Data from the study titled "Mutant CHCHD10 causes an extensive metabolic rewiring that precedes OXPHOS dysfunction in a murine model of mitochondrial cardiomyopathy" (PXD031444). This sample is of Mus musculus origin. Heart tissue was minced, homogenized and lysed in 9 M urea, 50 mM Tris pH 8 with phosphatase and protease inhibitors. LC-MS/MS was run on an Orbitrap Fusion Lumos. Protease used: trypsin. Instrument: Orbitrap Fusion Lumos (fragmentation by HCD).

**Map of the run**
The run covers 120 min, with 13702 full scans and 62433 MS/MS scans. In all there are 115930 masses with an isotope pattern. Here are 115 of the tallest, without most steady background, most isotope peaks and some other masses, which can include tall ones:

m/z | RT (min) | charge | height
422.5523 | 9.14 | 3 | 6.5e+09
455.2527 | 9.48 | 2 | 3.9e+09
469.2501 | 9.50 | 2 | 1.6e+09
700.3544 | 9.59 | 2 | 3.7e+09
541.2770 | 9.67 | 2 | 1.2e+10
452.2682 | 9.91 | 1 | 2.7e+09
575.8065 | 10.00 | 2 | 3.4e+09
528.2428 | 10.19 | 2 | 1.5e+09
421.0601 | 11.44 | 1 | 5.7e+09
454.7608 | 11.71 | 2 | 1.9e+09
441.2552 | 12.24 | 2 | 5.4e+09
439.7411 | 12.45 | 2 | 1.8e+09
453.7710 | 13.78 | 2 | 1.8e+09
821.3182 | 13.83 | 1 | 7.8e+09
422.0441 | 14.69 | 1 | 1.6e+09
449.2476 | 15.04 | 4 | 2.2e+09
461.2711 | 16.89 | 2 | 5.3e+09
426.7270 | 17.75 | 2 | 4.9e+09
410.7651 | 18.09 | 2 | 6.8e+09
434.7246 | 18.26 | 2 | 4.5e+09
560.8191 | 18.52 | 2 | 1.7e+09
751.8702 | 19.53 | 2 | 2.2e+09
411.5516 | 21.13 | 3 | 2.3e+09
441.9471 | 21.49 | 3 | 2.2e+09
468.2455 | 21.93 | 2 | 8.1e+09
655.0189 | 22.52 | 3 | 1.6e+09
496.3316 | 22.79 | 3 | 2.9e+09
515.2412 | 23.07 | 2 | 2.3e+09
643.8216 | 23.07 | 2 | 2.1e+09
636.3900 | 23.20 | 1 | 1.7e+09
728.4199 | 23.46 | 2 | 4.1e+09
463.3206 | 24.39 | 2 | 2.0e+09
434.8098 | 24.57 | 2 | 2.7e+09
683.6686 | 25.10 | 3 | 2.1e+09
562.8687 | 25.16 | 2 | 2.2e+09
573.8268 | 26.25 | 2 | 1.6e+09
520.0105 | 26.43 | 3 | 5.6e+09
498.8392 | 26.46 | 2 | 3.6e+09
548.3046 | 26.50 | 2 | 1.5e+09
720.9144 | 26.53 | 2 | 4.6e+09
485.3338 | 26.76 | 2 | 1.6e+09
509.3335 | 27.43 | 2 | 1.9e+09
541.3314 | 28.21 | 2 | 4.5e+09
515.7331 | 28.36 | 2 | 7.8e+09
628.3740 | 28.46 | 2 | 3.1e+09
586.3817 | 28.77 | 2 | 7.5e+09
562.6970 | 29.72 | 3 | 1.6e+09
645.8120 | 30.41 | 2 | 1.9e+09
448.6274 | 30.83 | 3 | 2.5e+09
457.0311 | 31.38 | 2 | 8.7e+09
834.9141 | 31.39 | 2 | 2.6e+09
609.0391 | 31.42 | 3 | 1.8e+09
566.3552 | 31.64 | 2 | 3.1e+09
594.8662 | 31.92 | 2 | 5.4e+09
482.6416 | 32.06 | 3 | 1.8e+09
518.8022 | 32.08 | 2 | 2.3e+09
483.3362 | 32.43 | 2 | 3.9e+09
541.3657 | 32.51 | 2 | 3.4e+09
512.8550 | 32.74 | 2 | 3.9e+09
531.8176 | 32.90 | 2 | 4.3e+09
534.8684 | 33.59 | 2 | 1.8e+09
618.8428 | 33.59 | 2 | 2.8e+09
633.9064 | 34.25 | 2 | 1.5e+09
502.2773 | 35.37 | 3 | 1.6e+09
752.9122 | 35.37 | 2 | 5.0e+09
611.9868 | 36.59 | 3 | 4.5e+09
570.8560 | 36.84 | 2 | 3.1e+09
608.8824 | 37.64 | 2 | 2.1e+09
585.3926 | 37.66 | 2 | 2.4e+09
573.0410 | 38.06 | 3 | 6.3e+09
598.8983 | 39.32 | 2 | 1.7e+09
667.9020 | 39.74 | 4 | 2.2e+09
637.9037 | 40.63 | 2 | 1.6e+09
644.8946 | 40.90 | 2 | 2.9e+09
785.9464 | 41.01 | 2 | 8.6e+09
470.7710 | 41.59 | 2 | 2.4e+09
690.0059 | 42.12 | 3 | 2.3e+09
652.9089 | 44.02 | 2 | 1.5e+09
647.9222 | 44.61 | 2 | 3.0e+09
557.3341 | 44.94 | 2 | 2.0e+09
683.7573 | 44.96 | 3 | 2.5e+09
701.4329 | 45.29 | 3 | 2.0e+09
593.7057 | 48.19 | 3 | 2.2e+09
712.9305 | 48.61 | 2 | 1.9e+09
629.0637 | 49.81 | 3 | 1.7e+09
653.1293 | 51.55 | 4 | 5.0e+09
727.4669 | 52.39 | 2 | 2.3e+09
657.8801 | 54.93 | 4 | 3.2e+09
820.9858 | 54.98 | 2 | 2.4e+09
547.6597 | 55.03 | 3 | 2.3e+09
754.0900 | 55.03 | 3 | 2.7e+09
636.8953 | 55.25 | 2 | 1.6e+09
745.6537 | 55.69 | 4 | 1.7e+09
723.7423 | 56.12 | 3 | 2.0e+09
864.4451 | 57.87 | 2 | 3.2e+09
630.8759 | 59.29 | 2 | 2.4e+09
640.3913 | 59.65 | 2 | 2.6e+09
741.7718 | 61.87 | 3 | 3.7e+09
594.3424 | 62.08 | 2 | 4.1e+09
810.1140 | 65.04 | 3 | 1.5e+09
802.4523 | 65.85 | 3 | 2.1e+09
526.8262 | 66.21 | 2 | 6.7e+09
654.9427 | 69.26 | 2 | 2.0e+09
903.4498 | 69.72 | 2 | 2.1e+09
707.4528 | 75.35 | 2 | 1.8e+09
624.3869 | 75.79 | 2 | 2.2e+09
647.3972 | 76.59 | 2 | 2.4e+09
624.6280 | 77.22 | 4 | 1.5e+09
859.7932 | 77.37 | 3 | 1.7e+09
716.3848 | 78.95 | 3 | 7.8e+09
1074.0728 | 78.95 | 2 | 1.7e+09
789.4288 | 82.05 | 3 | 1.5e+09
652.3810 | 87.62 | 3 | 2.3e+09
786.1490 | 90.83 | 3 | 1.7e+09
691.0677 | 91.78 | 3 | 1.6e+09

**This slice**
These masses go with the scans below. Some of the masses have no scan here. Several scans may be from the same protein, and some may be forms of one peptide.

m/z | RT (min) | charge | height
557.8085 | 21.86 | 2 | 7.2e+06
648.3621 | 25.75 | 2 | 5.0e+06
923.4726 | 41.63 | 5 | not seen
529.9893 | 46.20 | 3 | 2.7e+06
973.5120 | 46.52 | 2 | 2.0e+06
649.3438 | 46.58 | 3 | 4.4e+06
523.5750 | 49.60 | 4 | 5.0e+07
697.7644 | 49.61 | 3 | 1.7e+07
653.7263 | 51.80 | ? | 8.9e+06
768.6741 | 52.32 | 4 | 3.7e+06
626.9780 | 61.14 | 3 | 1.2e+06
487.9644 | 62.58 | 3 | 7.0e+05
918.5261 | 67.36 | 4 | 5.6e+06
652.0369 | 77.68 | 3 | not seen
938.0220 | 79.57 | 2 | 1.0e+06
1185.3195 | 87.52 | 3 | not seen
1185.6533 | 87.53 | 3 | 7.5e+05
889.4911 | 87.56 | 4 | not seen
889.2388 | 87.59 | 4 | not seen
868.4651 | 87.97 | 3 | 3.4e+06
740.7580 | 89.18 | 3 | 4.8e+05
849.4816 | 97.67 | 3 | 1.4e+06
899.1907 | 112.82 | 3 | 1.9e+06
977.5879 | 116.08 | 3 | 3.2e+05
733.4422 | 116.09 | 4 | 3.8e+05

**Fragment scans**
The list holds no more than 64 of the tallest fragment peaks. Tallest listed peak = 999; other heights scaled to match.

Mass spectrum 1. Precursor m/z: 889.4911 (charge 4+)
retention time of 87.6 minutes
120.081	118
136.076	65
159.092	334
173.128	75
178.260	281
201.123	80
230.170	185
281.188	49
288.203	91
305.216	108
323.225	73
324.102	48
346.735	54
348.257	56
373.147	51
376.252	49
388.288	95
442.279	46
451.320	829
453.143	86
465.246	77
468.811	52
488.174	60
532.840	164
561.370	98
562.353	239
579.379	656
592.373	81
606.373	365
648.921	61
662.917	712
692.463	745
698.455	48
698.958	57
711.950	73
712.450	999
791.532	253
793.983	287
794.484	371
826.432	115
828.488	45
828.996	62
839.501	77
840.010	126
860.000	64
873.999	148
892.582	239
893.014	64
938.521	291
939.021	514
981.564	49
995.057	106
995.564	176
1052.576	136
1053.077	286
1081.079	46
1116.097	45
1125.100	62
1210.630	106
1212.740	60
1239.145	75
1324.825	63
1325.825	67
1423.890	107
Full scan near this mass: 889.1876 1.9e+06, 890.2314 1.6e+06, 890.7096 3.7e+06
Peak identities: 451.320 is y1; 579.379 is y2; 692.463 is y3; 346.735 is y3^2; 791.532 is y4; 892.582 is y5; 376.252 is b1; 468.811 is b3^2; 532.840 is b4^2; 606.373 is b5^2; 1324.825 is b6; 662.917 is b6^2; 1423.890 is b7; 712.450 is b7^2; 793.983 is b8^2; 873.999 is b9^2; 938.521 is b10^2; 995.057 is b11^2; 1052.576 is b12^2; 1081.079 is b13^2; 561.370 is y2-18; 562.353 is y2-17; 1116.097 is b14-17^2; 348.257 is a1; 173.128 is internal TV-28; 201.123 is internal TV; 324.102 is internal YC[Carbamidomethyl]; 453.143 is internal YC[Carbamidomethyl]E; 120.081 is immonium F; 136.076 is immonium Y; 159.092 is immonium W; 305.216 is tag ion; 794.484 is b8^2 13C; 939.021 is b10^2 13C; 995.564 is b11^2 13C; 1053.077 is b12^2 13C; 1325.825 is b6 13C
Top candidate: [TMTpro]-AK[TMTpro]QQFLVYC[Carbamidomethyl]EIDGSGNGWTVLQK[TMTpro] picked at isotope +1
P(correct): 0.65
Alternatives: [TMTpro]-AK[TMTpro]QQFLVYC[Carbamidomethyl]EIDGSGN[Deamidated]GWTVLQK[TMTpro] 0.30
The extra dalton could be deamidation or an isotope peak.
From: Fibrinogen gamma chain (Fgg, Q8VCM7)

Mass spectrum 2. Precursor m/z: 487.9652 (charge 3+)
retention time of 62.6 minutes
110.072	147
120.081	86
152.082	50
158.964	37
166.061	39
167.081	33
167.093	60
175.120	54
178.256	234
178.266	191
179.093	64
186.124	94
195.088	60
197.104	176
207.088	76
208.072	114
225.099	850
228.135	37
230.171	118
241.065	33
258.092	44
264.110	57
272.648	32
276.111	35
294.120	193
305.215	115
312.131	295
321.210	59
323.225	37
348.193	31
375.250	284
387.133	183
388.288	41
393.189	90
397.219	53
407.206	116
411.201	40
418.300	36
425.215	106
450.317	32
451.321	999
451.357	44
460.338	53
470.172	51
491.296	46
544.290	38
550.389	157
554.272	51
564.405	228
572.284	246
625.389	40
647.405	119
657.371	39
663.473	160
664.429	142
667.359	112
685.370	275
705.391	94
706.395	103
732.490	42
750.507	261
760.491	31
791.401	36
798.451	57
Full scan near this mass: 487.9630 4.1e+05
Peak identities: 451.321 is y1; 550.389 is y2; 664.429 is y3; 225.099 is b2; 312.131 is b3; 425.215 is b4; 572.284 is b5; 685.370 is b6; 798.451 is b7; 647.405 is y3-17; 760.491 is y4-17; 207.088 is b2-18; 294.120 is b3-18; 407.206 is b4-18; 554.272 is b5-18; 667.359 is b6-18; 197.104 is a2; 397.219 is a4; 544.290 is a5; 657.371 is a6; 228.135 is internal IN; 348.193 is internal SIF; 110.072 is immonium H; 120.081 is immonium F; 305.215 is tag ion
Top candidate: SHSIFLINVK[TMTpro]
P(correct): 0.99
Alternatives: nothing close
From: Kinesin-1 heavy chain (Kif5b, Q61768)

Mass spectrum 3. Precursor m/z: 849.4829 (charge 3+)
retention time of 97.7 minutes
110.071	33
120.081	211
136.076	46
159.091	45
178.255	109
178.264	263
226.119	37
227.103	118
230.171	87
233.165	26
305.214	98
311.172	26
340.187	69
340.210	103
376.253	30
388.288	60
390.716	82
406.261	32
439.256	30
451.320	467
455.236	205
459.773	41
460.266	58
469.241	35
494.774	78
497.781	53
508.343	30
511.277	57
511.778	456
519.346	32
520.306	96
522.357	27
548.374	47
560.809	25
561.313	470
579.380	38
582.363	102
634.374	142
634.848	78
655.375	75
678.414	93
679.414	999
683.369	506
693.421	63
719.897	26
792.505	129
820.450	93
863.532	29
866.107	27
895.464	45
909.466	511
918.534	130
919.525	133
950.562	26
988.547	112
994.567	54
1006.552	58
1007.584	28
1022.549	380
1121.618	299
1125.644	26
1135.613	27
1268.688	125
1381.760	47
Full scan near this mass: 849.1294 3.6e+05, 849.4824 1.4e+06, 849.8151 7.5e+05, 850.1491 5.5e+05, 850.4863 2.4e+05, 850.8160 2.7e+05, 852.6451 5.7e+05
Peak identities: 451.320 is y1; 582.363 is y2; 679.414 is y3; 340.210 is y3^2; 792.505 is y4; 863.532 is y5; 950.562 is y6; 1007.584 is y7; 520.306 is b2; 683.369 is b3; 909.466 is b5; 1022.549 is b6; 1121.618 is b7; 1268.688 is b8; 1381.760 is b9; 655.375 is a3; 227.103 is internal PE; 340.187 is internal PEI; 439.256 is internal PEIV; 120.081 is immonium F; 136.076 is immonium Y; 305.214 is tag ion
Top candidate: [TMTpro]-SQYPEIVFLGTGSAIPMK[TMTpro]
P(correct): 0.99
Alternatives: nothing close
From: Zinc phosphodiesterase ELAC protein 2 (Elac2, Q80Y81)
Looks chimeric with: [TMTpro]-TIDWVSFVEVM[Oxidation]PQNQK[TMTpro], 3+, precursor 849.13. Ions: 519.346 is b2; 579.380 is y2; 634.374 is b3; 693.421 is y3; 820.450 is b4; 918.534 is y5; 919.525 is b5; 1006.552 is b6

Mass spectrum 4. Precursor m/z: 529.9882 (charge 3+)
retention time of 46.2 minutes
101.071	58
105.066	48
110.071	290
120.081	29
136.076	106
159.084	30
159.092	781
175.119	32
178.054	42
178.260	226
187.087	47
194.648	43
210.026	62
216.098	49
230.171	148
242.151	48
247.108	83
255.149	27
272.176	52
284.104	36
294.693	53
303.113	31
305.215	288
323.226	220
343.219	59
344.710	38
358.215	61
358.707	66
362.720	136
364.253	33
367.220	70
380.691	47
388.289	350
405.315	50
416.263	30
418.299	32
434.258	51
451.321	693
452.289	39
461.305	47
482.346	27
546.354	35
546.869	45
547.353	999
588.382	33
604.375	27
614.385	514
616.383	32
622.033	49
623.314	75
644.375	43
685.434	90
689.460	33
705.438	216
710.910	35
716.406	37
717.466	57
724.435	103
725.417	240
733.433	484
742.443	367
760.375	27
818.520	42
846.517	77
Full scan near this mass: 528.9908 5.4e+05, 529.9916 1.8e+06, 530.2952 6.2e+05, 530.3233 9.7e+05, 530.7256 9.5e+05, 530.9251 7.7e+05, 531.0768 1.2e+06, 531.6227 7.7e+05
Peak identities: 451.321 is y1; 614.385 is y2; 742.443 is y3; 547.353 is b2; 733.433 is b3; 367.220 is b3^2; 846.517 is b4; 724.435 is y3-18; 725.417 is y3-17; 716.406 is b3-17; 358.215 is b3-18^2; 358.707 is b3-17^2; 405.315 is a1; 705.438 is a3; 818.520 is a4; 242.151 is internal IQ; 101.071 is immonium Q; 136.076 is immonium Y; 159.092 is immonium W; 305.215 is tag ion
Top candidate: K[TMTpro]NWIQYK[TMTpro]
P(correct): 0.75
Alternatives: something unlisted 0.25
From: Fibrinogen gamma chain (Fgg, Q8VCM7), if the peptide is right

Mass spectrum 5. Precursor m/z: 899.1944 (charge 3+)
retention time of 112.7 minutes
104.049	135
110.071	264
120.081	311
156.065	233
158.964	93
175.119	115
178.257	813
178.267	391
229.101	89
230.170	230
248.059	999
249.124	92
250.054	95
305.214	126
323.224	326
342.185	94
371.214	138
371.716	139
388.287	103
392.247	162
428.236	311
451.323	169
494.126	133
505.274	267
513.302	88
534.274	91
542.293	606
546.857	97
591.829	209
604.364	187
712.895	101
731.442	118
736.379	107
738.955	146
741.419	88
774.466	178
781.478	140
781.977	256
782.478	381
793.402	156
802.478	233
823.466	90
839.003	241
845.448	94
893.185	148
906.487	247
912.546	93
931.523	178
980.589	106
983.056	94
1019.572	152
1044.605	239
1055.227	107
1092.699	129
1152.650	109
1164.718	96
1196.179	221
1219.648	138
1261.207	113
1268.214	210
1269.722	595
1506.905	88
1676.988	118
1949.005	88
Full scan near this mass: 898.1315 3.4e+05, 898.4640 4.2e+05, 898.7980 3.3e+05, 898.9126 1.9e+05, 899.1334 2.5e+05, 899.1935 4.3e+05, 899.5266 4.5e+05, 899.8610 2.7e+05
Peak identities: 175.119 is y1; 505.274 is y4; 731.442 is y6; 802.478 is y7; 931.523 is y8; 1044.605 is y9; 738.955 is y10^2; 1676.988 is y12; 839.003 is y12^2; 980.589 is y15^2; 1152.650 is y19^2; 392.247 is b1; 736.379 is b5; 793.402 is b6; 906.487 is b7; 1019.572 is b8; 1219.648 is b10; 983.056 is b14^2; 1261.207 is b19^2; 893.185 is precursor-18^3; 305.214 is tag ion
Top candidate: [TMTpro]-SGGTEGLLAEK[TMTpro]LEALITQTR
P(correct): 0.90
Alternatives: nothing close
From: Signal recognition particle subunit SRP68 (Srp68, Q8BMA6)

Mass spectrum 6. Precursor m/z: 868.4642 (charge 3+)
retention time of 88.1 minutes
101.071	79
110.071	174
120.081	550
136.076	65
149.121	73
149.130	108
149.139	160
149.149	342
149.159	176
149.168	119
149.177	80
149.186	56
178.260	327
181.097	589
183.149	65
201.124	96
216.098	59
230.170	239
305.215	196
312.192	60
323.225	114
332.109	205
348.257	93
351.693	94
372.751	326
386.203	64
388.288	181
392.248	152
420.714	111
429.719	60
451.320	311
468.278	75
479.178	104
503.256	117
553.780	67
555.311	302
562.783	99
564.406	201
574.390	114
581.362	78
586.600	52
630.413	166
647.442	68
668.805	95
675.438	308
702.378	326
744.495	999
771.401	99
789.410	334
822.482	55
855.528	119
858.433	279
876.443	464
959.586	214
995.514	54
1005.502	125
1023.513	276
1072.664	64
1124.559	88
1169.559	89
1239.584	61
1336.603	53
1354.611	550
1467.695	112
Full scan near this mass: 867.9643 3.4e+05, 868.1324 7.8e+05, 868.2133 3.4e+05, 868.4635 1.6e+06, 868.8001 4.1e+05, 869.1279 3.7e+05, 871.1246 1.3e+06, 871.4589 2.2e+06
Peak identities: 451.320 is y1; 564.406 is y2; 392.248 is b1; 555.311 is b2; 702.378 is b3; 789.410 is b4; 876.443 is b5; 1023.513 is b6; 1124.559 is b7; 1239.584 is b8; 1354.611 is b9; 1467.695 is b10; 647.442 is y3-64; 744.495 is y4-64; 959.586 is y6-64; 1072.664 is y7-64; 771.401 is b4-18; 858.433 is b5-18; 1005.502 is b6-18; 1336.603 is b9-18; 995.514 is a6; 332.109 is internal TDD; 479.178 is internal FTDD; 101.071 is immonium Q; 120.081 is immonium F; 136.076 is immonium Y; 305.215 is tag ion
Top candidate: [TMTpro]-SYFSSFTDDIISQPM[Oxidation]LK[TMTpro]
P(correct): 0.90
Alternatives: nothing close
From: Mitochondrial import receptor subunit TOM70 (Tomm70, Q9CZW5)

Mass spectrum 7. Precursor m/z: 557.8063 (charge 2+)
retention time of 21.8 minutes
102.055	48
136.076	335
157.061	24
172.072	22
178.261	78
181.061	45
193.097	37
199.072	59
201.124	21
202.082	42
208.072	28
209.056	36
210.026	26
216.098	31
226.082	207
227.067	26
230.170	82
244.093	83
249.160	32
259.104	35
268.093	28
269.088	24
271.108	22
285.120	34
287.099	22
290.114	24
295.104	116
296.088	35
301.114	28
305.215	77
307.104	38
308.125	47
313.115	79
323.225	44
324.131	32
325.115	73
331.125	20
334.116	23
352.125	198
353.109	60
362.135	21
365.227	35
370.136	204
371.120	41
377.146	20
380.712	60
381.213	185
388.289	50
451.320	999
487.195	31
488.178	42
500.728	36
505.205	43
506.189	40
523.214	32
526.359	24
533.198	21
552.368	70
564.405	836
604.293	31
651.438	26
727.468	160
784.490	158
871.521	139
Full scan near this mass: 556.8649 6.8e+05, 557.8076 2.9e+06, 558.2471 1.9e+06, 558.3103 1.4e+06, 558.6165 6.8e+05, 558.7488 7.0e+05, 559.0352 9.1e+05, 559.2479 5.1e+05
Peak identities: 451.320 is y1; 564.405 is y2; 727.468 is y3; 784.490 is y4; 871.521 is y5; 244.093 is b2; 331.125 is b3; 226.082 is b2-18; 227.067 is b2-17; 313.115 is b3-18; 370.136 is b4-18; 371.120 is b4-17; 533.198 is b5-18; 102.055 is a1; 216.098 is a2; 202.082 is internal NS; 259.104 is internal NSG; 290.114 is internal SGY-18; 308.125 is internal SGY; 136.076 is immonium Y; 305.215 is tag ion
Top candidate: ENSGYLK[TMTpro]
P(correct): 0.99
Alternatives: nothing close
From: Mitochondrial import receptor subunit TOM70 (Tomm70, Q9CZW5)

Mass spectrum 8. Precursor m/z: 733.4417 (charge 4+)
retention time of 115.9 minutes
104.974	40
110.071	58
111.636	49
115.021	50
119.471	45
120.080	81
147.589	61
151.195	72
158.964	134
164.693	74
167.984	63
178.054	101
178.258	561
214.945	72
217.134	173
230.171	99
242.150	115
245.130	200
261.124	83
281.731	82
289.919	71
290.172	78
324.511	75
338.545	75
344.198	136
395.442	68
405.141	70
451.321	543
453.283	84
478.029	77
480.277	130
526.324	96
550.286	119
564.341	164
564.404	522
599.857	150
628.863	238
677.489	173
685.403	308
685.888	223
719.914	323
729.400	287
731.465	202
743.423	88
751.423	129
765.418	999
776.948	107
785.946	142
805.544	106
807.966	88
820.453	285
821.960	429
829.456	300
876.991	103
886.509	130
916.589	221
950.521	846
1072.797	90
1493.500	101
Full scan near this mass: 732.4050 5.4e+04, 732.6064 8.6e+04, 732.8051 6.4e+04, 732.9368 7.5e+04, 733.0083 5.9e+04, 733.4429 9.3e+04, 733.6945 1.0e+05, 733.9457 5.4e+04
Peak identities: 451.321 is y1; 564.404 is y2; 677.489 is y3; 805.544 is y4; 526.324 is b4^2; 599.857 is b5^2; 685.888 is b7^2; 729.400 is b8^2; 785.946 is b9^2; 829.456 is b10^2; 950.521 is b12^2; 820.453 is b10-18^2; 876.991 is b11-18^2; 120.080 is immonium F
Top candidate: [TMTpro]-ANK[TMTpro]EFGDSLSLEILQIIK[TMTpro]
P(correct): 0.99
Alternatives: nothing close
From: Signal recognition particle subunit SRP68 (Srp68, Q8BMA6)

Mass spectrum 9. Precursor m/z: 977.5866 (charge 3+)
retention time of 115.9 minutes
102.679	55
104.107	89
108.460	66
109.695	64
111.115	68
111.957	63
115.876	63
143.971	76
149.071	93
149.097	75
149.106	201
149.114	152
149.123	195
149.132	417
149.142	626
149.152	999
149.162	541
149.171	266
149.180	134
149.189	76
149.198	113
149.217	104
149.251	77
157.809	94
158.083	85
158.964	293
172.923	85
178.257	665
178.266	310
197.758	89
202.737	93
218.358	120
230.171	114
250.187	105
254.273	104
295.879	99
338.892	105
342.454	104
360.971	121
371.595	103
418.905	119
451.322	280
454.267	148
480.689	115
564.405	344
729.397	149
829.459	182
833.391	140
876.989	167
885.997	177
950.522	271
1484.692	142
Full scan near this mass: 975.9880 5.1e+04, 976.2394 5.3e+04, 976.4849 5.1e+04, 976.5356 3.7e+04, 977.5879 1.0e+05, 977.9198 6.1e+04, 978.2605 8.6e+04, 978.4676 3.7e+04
The same neutral mass as scan 8, at another charge and at about the same time. Shared peaks include that scan's b8^2, b10^2, b12^2, y1 and y2.
Peak identities: 451.322 is y1; 564.405 is y2; 729.397 is b8^2; 829.459 is b10^2; 885.997 is b11^2; 950.522 is b12^2; 876.989 is b11-18^2
Top candidate: [TMTpro]-ANK[TMTpro]EFGDSLSLEILQIIK[TMTpro]
P(correct): 0.90
Alternatives: nothing close
From: Signal recognition particle subunit SRP68 (Srp68, Q8BMA6)

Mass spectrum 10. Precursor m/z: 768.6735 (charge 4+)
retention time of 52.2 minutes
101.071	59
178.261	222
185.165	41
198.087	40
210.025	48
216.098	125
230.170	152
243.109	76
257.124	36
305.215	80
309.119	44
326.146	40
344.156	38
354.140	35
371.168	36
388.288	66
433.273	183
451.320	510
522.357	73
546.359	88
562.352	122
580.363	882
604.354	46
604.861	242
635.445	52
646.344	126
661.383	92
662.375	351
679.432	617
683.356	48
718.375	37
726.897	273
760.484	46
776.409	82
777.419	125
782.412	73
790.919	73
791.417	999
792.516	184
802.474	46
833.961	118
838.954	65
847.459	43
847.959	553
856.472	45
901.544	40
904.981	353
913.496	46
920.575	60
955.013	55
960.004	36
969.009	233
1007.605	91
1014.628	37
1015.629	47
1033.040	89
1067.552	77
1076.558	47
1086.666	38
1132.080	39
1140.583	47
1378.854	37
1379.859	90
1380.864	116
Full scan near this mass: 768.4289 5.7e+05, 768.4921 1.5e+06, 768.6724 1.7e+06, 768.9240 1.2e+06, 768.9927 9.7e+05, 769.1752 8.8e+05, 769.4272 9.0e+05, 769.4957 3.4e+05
Peak identities: 451.320 is y1; 580.363 is y2; 679.432 is y3; 792.516 is y4; 920.575 is y5; 1007.605 is y6; 433.273 is b1; 546.359 is b2; 661.383 is b3; 776.409 is b4; 604.861 is b5^2; 662.375 is b6^2; 726.897 is b7^2; 791.417 is b8^2; 847.959 is b9^2; 904.981 is b10^2; 969.009 is b11^2; 1033.040 is b12^2; 1076.558 is b13^2; 1140.583 is b14^2; 562.352 is y2-18; 782.412 is b8-18^2; 838.954 is b9-18^2; 960.004 is b11-18^2; 1067.552 is b13-18^2; 1132.080 is b14-17^2; 198.087 is internal QS-18; 216.098 is internal QS; 243.109 is internal NQ; 257.124 is internal QQ; 326.146 is internal QQS-18; 344.156 is internal QQS; 371.168 is internal NQQ; 101.071 is immonium Q; 305.215 is tag ion
Top candidate: [TMTpro]-QLDDK[TMTpro]DEEINQQSQLVEK[TMTpro]
P(correct): 0.99
Alternatives: nothing close
From: Kinesin-1 heavy chain (Kif5b, Q61768)

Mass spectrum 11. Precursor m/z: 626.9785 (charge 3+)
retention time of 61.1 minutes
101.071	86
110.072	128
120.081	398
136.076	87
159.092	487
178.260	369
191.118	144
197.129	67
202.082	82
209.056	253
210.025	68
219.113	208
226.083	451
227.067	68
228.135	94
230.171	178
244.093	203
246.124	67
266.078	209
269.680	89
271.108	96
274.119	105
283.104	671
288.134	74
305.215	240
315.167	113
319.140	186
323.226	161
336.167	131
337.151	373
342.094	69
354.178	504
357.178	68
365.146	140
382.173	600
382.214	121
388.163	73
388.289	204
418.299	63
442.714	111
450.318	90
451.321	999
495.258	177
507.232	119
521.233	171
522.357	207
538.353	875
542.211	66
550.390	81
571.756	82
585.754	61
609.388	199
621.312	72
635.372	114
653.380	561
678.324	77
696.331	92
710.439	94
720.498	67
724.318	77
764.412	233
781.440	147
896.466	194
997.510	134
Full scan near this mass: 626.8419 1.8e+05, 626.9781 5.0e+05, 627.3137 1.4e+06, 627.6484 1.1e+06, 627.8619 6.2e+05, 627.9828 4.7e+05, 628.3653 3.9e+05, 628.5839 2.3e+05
Peak identities: -
Top candidate: unknown

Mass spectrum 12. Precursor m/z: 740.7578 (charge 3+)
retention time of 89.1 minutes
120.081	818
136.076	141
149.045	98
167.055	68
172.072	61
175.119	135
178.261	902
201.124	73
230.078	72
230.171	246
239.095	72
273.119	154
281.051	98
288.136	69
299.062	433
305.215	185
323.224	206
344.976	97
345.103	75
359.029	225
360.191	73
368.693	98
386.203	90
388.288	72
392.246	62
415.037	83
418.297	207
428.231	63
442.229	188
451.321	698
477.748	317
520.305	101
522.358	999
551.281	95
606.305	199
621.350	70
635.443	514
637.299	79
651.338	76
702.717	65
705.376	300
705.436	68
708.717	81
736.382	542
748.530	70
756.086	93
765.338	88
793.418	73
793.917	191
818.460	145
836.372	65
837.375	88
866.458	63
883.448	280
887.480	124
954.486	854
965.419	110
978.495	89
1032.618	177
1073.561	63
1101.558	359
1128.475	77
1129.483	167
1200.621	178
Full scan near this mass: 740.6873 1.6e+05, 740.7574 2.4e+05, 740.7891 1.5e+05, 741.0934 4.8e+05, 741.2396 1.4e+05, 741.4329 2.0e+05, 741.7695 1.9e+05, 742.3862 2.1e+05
Peak identities: 451.321 is y1; 522.358 is y2; 635.443 is y3; 748.530 is y4; 392.246 is b1; 520.305 is b2; 621.350 is b3; 736.382 is b4; 883.448 is b5; 954.486 is b6; 1101.558 is b7; 1200.621 is b8; 1073.561 is a7; 172.072 is internal GN; 201.124 is internal VT; 273.119 is internal TGN; 386.203 is internal TGNL; 120.081 is immonium F; 305.215 is tag ion
Top candidate: [TMTpro]-SQTDFAFVTGNLIAK[TMTpro]
P(correct): 0.99
Alternatives: nothing close
From: Platelet-activating factor acetylhydrolase 2, cytoplasmic (Pafah2, Q8VDG7)

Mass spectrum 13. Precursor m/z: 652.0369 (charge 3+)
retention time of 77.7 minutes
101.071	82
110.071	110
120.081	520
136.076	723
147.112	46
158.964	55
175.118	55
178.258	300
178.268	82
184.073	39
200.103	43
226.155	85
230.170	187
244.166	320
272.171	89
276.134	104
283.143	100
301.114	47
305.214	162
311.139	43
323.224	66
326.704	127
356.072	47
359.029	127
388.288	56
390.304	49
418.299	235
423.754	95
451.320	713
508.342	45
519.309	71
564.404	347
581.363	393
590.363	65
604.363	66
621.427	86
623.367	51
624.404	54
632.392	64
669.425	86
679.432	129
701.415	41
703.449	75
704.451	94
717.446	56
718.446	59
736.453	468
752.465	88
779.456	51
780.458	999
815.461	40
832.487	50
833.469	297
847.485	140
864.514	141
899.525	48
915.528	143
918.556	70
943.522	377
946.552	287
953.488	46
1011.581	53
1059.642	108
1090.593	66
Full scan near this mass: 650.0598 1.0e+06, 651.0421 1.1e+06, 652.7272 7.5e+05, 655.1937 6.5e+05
Peak identities: 451.320 is y1; 564.404 is y2; 679.432 is y3; 736.453 is y4; 864.514 is y5; 1011.581 is y6; 418.299 is b1; 581.363 is b2; 780.458 is b4; 943.522 is b5; 1090.593 is b6; 718.446 is y4-18; 847.485 is y5-17; 423.754 is y5-18^2; 390.304 is a1; 624.404 is a3; 752.465 is a4; 915.528 is a5; 200.103 is internal AQ; 276.134 is internal FQ; 283.143 is internal YF-28; 301.114 is internal QGD; 311.139 is internal YF; 101.071 is immonium Q; 120.081 is immonium F; 136.076 is immonium Y; 305.214 is tag ion
Top candidate: [TMTpro]-LYAQYFQGDLK[TMTpro]
P(correct): 0.99
Alternatives: nothing close
From: [Pyruvate dehydrogenase (acetyl-transferring)] kinase isozyme 1, mitochondrial (Pdk1, Q8BFP9)

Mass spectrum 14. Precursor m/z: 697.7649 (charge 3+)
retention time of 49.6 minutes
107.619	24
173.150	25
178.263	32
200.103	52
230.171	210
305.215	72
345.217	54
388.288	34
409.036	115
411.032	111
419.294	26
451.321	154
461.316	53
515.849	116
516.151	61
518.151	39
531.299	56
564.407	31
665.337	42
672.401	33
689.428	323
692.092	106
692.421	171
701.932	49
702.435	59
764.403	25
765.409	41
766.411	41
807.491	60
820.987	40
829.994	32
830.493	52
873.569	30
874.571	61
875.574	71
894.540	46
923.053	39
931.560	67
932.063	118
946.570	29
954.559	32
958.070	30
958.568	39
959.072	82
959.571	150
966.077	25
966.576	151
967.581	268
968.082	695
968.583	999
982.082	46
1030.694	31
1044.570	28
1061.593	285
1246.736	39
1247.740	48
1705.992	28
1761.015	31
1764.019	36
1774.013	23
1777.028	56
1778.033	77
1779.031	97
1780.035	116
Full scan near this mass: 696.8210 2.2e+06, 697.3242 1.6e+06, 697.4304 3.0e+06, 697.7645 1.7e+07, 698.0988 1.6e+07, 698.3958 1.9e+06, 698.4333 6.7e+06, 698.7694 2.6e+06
Peak identities: 451.321 is y1; 1030.694 is y3; 515.849 is y3^2; 701.932 is y7^2; 461.316 is b1; 689.428 is b3; 345.217 is b3^2; 946.570 is b6; 1061.593 is b7; 531.299 is b7^2; 820.987 is b9^2; 672.401 is b3-17; 1044.570 is b7-17; 692.092 is precursor-17^3; 305.215 is tag ion; 692.421 is precursor-17^3 13C; 702.435 is y7^2 13C
Top candidate: [TMTpro]-RIDGSLDFK[TMTpro]K[TMTpro]
P(correct): 0.99
Alternatives: nothing close
From: Fibrinogen gamma chain (Fgg, Q8VCM7)

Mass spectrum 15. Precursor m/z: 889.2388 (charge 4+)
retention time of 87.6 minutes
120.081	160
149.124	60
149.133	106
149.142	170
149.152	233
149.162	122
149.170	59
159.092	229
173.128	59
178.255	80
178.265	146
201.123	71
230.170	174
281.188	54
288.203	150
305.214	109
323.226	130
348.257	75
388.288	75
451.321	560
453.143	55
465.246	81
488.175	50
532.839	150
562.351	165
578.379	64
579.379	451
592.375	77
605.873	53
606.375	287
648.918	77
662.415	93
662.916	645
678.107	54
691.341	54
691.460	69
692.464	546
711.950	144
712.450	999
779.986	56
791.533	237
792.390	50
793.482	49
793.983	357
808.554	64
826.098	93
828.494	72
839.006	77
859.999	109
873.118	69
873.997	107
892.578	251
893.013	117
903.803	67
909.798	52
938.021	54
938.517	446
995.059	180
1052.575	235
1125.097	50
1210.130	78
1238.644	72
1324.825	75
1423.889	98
Peak identities: 451.321 is y1; 579.379 is y2; 692.464 is y3; 791.533 is y4; 892.578 is y5; 808.554 is b2; 532.839 is b4^2; 606.375 is b5^2; 1324.825 is b6; 662.916 is b6^2; 1423.889 is b7; 712.450 is b7^2; 793.983 is b8^2; 873.997 is b9^2; 938.517 is b10^2; 995.059 is b11^2; 1052.575 is b12^2; 1210.130 is b16^2; 1238.644 is b17^2; 562.351 is y2-17; 348.257 is a1; 173.128 is internal TV-28; 201.123 is internal TV; 453.143 is internal YC[Carbamidomethyl]E; 120.081 is immonium F; 159.092 is immonium W; 305.214 is tag ion
Top candidate: [TMTpro]-AK[TMTpro]QQFLVYC[Carbamidomethyl]EIDGSGNGWTVLQK[TMTpro]
P(correct): 0.99
Alternatives: nothing close
From: Fibrinogen gamma chain (Fgg, Q8VCM7)

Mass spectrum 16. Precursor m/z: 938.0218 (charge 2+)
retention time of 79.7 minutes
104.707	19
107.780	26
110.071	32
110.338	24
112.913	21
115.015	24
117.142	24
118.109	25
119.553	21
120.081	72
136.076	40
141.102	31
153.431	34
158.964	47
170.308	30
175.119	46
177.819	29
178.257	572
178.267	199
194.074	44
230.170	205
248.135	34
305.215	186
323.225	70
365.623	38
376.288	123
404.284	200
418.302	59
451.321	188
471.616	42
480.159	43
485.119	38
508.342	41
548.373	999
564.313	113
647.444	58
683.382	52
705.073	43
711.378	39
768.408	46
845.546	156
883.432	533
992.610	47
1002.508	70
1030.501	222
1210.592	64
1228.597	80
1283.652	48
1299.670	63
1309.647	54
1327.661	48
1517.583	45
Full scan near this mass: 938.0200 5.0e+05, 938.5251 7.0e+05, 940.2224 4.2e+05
Peak identities: 451.321 is y1; 548.373 is y2; 647.444 is y3; 845.546 is y5; 992.610 is y6; 404.284 is b1; 564.313 is b2; 711.378 is b3; 768.408 is b4; 883.432 is b5; 1030.501 is b6; 1228.597 is b8; 1327.661 is b9; 1210.592 is b8-18; 1309.647 is b9-18; 376.288 is a1; 683.382 is a3; 1002.508 is a6; 1299.670 is a9; 480.159 is internal C[Carbamidomethyl]FGD; 120.081 is immonium F; 305.215 is tag ion
Top candidate: [TMTpro]-VC[Carbamidomethyl]FGDFPTVPK[TMTpro]
P(correct): 0.99
Alternatives: nothing close
From: Zinc phosphodiesterase ELAC protein 2 (Elac2, Q80Y81)

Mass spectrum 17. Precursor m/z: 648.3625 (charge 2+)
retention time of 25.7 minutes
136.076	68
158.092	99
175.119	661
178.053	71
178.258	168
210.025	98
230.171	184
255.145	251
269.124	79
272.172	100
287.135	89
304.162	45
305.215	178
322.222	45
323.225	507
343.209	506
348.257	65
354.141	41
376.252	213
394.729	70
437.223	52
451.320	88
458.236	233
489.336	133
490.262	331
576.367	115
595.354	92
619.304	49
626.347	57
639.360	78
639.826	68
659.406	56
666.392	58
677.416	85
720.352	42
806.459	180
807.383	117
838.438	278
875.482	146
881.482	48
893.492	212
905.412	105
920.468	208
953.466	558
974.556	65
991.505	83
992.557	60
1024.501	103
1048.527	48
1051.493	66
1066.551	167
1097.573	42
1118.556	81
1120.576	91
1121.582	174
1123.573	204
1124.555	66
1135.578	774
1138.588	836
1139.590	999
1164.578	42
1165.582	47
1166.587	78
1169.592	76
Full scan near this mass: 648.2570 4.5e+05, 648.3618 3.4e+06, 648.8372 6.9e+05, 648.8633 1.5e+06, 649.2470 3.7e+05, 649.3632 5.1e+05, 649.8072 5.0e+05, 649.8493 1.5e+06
Peak identities: 175.119 is y1; 304.162 is y2; 490.262 is y4; 619.304 is y5; 720.352 is y6; 807.383 is y7; 920.468 is y8; 376.252 is b1; 489.336 is b2; 576.367 is b3; 677.416 is b4; 806.459 is b5; 893.492 is b6; 992.557 is b7; 158.092 is y1-17; 287.135 is y2-17; 659.406 is b4-18; 875.482 is b6-18; 974.556 is b7-18; 348.257 is a1; 639.360 is precursor-18^2; 305.215 is tag ion
Top candidate: [TMTpro]-ALSTESVER
P(correct): 0.99
Alternatives: nothing close
From: [Pyruvate dehydrogenase (acetyl-transferring)] kinase isozyme 1, mitochondrial (Pdk1, Q8BFP9)

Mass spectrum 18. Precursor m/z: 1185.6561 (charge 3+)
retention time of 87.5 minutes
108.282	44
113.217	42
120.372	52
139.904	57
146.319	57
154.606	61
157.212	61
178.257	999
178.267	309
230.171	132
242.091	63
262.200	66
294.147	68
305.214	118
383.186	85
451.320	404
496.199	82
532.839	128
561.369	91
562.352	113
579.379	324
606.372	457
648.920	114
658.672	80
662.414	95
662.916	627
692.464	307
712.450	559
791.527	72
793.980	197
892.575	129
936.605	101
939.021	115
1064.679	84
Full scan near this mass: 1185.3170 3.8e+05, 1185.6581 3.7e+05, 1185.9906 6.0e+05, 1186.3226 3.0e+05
Peak identities: 451.320 is y1; 579.379 is y2; 692.464 is y3; 791.527 is y4; 892.575 is y5; 936.605 is b3; 1064.679 is b4; 532.839 is b4^2; 606.372 is b5^2; 662.916 is b6^2; 712.450 is b7^2; 793.980 is b8^2; 561.369 is y2-18; 562.352 is y2-17; 305.214 is tag ion
Top candidate: [TMTpro]-AK[TMTpro]QQFLVYC[Carbamidomethyl]EIDGSGNGWTVLQK[TMTpro] picked at isotope +1
P(correct): 0.90
Alternatives: [TMTpro]-AK[TMTpro]QQFLVYC[Carbamidomethyl]EIDGSGN[Deamidated]GWTVLQK[TMTpro] 0.05
The extra dalton could be deamidation or an isotope peak.
From: Fibrinogen gamma chain (Fgg, Q8VCM7)

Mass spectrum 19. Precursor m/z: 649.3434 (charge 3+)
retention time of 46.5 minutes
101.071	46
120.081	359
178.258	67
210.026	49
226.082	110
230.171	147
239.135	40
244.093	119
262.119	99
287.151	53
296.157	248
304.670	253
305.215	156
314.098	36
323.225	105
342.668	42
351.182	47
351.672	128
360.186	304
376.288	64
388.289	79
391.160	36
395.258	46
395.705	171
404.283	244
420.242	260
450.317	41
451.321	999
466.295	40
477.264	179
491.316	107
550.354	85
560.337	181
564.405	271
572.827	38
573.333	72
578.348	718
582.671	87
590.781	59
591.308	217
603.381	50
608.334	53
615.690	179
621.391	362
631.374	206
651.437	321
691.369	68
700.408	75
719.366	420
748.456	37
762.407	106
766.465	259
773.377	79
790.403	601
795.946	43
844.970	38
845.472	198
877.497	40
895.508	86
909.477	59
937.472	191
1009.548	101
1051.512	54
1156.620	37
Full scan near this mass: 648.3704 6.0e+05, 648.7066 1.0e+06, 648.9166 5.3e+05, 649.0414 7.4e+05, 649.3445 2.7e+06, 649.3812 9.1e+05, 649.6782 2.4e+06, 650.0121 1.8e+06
Peak identities: 451.321 is y1; 564.405 is y2; 651.437 is y3; 766.465 is y4; 895.508 is y5; 1009.548 is y6; 1156.620 is y7; 420.242 is b1; 477.264 is b2; 591.308 is b3; 719.366 is b4; 790.403 is b5; 937.472 is b6; 1051.512 is b7; 748.456 is y4-18; 877.497 is y5-18; 773.377 is b5-17; 691.369 is a4; 762.407 is a5; 909.477 is a6; 226.082 is internal NE-18; 244.093 is internal NE; 262.119 is internal FN; 391.160 is internal FNE; 101.071 is immonium Q; 120.081 is immonium F; 305.215 is tag ion
Top candidate: [TMTpro]-N[Deamidated]GNQAFNEDSLK[TMTpro]
P(correct): 0.99
Alternatives: nothing close
From: Ragulator complex protein LAMTOR2 (Lamtor2, Q9JHS3)

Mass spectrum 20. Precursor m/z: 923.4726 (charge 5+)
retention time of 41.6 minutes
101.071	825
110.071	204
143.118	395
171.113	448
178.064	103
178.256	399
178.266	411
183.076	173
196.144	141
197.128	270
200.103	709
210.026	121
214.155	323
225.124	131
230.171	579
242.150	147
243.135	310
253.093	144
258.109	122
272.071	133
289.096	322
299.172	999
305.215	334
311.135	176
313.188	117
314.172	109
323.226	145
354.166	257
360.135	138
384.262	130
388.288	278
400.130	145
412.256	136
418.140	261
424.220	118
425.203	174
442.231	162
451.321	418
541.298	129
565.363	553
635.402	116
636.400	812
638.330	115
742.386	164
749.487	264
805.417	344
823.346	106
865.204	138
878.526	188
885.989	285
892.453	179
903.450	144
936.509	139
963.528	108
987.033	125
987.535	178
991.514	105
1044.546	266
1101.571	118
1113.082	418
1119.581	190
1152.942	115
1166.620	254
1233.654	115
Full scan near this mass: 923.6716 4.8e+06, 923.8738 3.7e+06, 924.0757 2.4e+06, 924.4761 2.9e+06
Peak identities: 451.321 is y1; 565.363 is y2; 636.400 is y3; 749.487 is y4; 878.526 is y5; 1166.620 is y7; 885.989 is y10^2; 936.509 is y11^2; 987.033 is y12^2; 1044.546 is y13^2; 1113.082 is y14^2; 742.386 is y14^3; 1233.654 is y16^2; 1152.942 is y22^3; 171.113 is b2; 299.172 is b3; 412.256 is b4; 541.298 is b5; 143.118 is a2; 384.262 is a4; 313.188 is internal AQL; 314.172 is internal LEA; 360.135 is internal AQC[Carbamidomethyl]; 400.130 is internal C[Carbamidomethyl]QE-18; 418.140 is internal C[Carbamidomethyl]QE; 442.231 is internal AQLE; 805.417 is internal PC[Carbamidomethyl]K[TMTpro]D; 892.453 is internal PC[Carbamidomethyl]K[TMTpro]DS; 101.071 is immonium Q; 110.071 is immonium H; 305.215 is tag ion; 987.535 is y12^2 13C
Top candidate: VAQLEAQC[Carbamidomethyl]QEPC[Carbamidomethyl]K[TMTpro]DSVQIHDTTGK[TMTpro]DC[Carbamidomethyl]QEIANK[TMTpro]
P(correct): 0.99
Alternatives: nothing close
From: Fibrinogen gamma chain (Fgg, Q8VCM7)

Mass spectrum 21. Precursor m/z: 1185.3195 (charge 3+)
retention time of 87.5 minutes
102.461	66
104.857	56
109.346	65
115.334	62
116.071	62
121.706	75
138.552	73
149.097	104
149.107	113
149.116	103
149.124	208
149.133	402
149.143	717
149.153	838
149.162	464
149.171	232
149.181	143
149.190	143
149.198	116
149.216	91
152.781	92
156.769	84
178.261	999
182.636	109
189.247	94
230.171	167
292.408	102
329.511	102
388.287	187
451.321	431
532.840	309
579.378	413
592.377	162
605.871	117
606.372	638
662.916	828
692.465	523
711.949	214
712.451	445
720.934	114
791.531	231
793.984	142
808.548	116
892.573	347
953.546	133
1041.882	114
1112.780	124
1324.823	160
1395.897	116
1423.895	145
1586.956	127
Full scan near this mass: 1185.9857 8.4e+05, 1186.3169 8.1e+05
Same neutral mass as scan 15, at another charge and at about the same time. Shared peaks include scan 15's b7, b7^2, b8^2, y1, y2, y3, y4 and y5.
Peak identities: 451.321 is y1; 579.378 is y2; 692.465 is y3; 791.531 is y4; 892.573 is y5; 808.548 is b2; 532.840 is b4^2; 606.372 is b5^2; 1324.823 is b6; 662.916 is b6^2; 1423.895 is b7; 712.451 is b7^2; 1586.956 is b8; 793.984 is b8^2; 1395.897 is a7
Top candidate: [TMTpro]-AK[TMTpro]QQFLVYC[Carbamidomethyl]EIDGSGNGWTVLQK[TMTpro]
P(correct): 0.99
Alternatives: nothing close
From: Fibrinogen gamma chain (Fgg, Q8VCM7)

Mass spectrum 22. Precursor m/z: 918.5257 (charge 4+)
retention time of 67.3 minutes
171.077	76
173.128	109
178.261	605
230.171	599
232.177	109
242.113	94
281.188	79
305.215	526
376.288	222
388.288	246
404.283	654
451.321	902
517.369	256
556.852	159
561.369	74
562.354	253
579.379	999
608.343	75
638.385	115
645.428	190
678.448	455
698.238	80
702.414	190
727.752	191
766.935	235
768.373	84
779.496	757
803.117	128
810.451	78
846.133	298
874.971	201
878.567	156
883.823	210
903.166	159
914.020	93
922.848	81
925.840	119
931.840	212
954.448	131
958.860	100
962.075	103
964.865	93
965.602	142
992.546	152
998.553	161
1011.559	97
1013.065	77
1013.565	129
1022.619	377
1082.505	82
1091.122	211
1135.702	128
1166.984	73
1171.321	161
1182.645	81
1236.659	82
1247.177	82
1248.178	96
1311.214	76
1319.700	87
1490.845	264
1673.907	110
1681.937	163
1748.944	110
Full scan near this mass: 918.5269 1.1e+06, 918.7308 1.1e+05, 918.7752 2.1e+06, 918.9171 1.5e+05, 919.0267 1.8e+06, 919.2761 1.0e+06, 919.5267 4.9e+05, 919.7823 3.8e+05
Peak identities: -
Top candidate: unknown

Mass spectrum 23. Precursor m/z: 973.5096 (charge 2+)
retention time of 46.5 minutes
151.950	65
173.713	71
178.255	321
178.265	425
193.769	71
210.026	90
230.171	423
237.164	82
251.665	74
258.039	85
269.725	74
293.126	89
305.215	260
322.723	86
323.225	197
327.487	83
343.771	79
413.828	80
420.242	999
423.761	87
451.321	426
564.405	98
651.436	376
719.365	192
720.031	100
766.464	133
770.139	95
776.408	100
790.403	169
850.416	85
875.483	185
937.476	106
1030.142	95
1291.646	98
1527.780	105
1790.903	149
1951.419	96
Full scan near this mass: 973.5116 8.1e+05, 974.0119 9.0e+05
The same neutral mass as scan 19, in a different charge state and at about the same time. Recurring here: scan 19's b1, b4, b5, b6, y1, y2, y3 and y4.
Peak identities: 451.321 is y1; 564.405 is y2; 651.436 is y3; 766.464 is y4; 420.242 is b1; 719.365 is b4; 790.403 is b5; 937.476 is b6; 305.215 is tag ion
Top candidate: [TMTpro]-N[Deamidated]GNQAFNEDSLK[TMTpro]
P(correct): 0.98
Alternatives: nothing close
From: Ragulator complex protein LAMTOR2 (Lamtor2, Q9JHS3)

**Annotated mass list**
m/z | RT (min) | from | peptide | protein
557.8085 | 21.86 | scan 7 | ENSGYLK[TMTpro] | Tomm70
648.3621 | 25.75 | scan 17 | [TMTpro]-ALSTESVER | Pdk1
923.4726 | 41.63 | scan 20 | VAQLEAQC[Carbamidomethyl]QEPC[Carbamidomethyl]K[TMTpro]DSVQIHDTTGK[TMTpro]DC[Carbamidomethyl]QEIANK[TMTpro] | Fgg
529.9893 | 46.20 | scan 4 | K[TMTpro]NWIQYK[TMTpro] (uncertain) | Fgg, if the peptide is right
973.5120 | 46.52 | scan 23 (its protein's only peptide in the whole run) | [TMTpro]-N[Deamidated]GNQAFNEDSLK[TMTpro] | Lamtor2 (rests on one peptide)
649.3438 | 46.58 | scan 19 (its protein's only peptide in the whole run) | [TMTpro]-N[Deamidated]GNQAFNEDSLK[TMTpro] | Lamtor2 (rests on one peptide)
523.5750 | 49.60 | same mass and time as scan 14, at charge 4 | [TMTpro]-RIDGSLDFK[TMTpro]K[TMTpro] | Fgg
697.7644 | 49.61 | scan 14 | [TMTpro]-RIDGSLDFK[TMTpro]K[TMTpro] | Fgg
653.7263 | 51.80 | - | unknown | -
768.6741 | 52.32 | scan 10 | [TMTpro]-QLDDK[TMTpro]DEEINQQSQLVEK[TMTpro] | Kif5b
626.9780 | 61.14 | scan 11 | unknown | -
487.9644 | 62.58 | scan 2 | SHSIFLINVK[TMTpro] | Kif5b
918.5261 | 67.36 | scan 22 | unknown | -
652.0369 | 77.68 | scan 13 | [TMTpro]-LYAQYFQGDLK[TMTpro] | Pdk1
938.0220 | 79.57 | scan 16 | [TMTpro]-VC[Carbamidomethyl]FGDFPTVPK[TMTpro] | Elac2
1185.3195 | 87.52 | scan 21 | [TMTpro]-AK[TMTpro]QQFLVYC[Carbamidomethyl]EIDGSGNGWTVLQK[TMTpro] | Fgg
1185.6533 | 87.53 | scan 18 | [TMTpro]-AK[TMTpro]QQFLVYC[Carbamidomethyl]EIDGSGNGWTVLQK[TMTpro] picked at isotope +1 | Fgg
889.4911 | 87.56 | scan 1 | [TMTpro]-AK[TMTpro]QQFLVYC[Carbamidomethyl]EIDGSGNGWTVLQK[TMTpro] picked at isotope +1 (uncertain) | Fgg
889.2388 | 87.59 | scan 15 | [TMTpro]-AK[TMTpro]QQFLVYC[Carbamidomethyl]EIDGSGNGWTVLQK[TMTpro] | Fgg
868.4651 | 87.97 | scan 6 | [TMTpro]-SYFSSFTDDIISQPM[Oxidation]LK[TMTpro] | Tomm70
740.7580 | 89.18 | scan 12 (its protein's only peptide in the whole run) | [TMTpro]-SQTDFAFVTGNLIAK[TMTpro] | Pafah2 (rests on one peptide)
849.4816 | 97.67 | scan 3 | [TMTpro]-SQYPEIVFLGTGSAIPMK[TMTpro] | Elac2
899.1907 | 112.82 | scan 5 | [TMTpro]-SGGTEGLLAEK[TMTpro]LEALITQTR | Srp68
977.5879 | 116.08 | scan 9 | [TMTpro]-ANK[TMTpro]EFGDSLSLEILQIIK[TMTpro] | Srp68
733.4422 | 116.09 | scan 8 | [TMTpro]-ANK[TMTpro]EFGDSLSLEILQIIK[TMTpro] | Srp68

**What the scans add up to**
- Scans 1, 14, 15, 18, 20 and 21: 3 peptides of Fibrinogen gamma chain (Fgg, Q8VCM7). These scans cover residues 153-184 and 199-231 of its 436 residues. Scan 4 may belong here too.
- Scans 2 and 10: 2 peptides of Kinesin-1 heavy chain (Kif5b, Q61768). These scans cover residues 204-213 and 431-448 of its 963 residues.
- Scans 3 and 16: 2 peptides of Zinc phosphodiesterase ELAC protein 2 (Elac2, Q80Y81). These scans cover residues 474-491 and 748-758 of its 831 residues.
- Scans 5, 8 and 9: 2 peptides of Signal recognition particle subunit SRP68 (Srp68, Q8BMA6). These scans cover residues 49-66 and 266-285 of its 625 residues.
- Scans 6 and 7: 2 peptides of Mitochondrial import receptor subunit TOM70 (Tomm70, Q9CZW5). These scans cover residues 262-278 and 297-303 of its 611 residues.
- Scans 13 and 17: 2 peptides of [Pyruvate dehydrogenase (acetyl-transferring)] kinase isozyme 1, mitochondrial (Pdk1, Q8BFP9). These scans cover residues 362-372 and 389-397 of its 434 residues.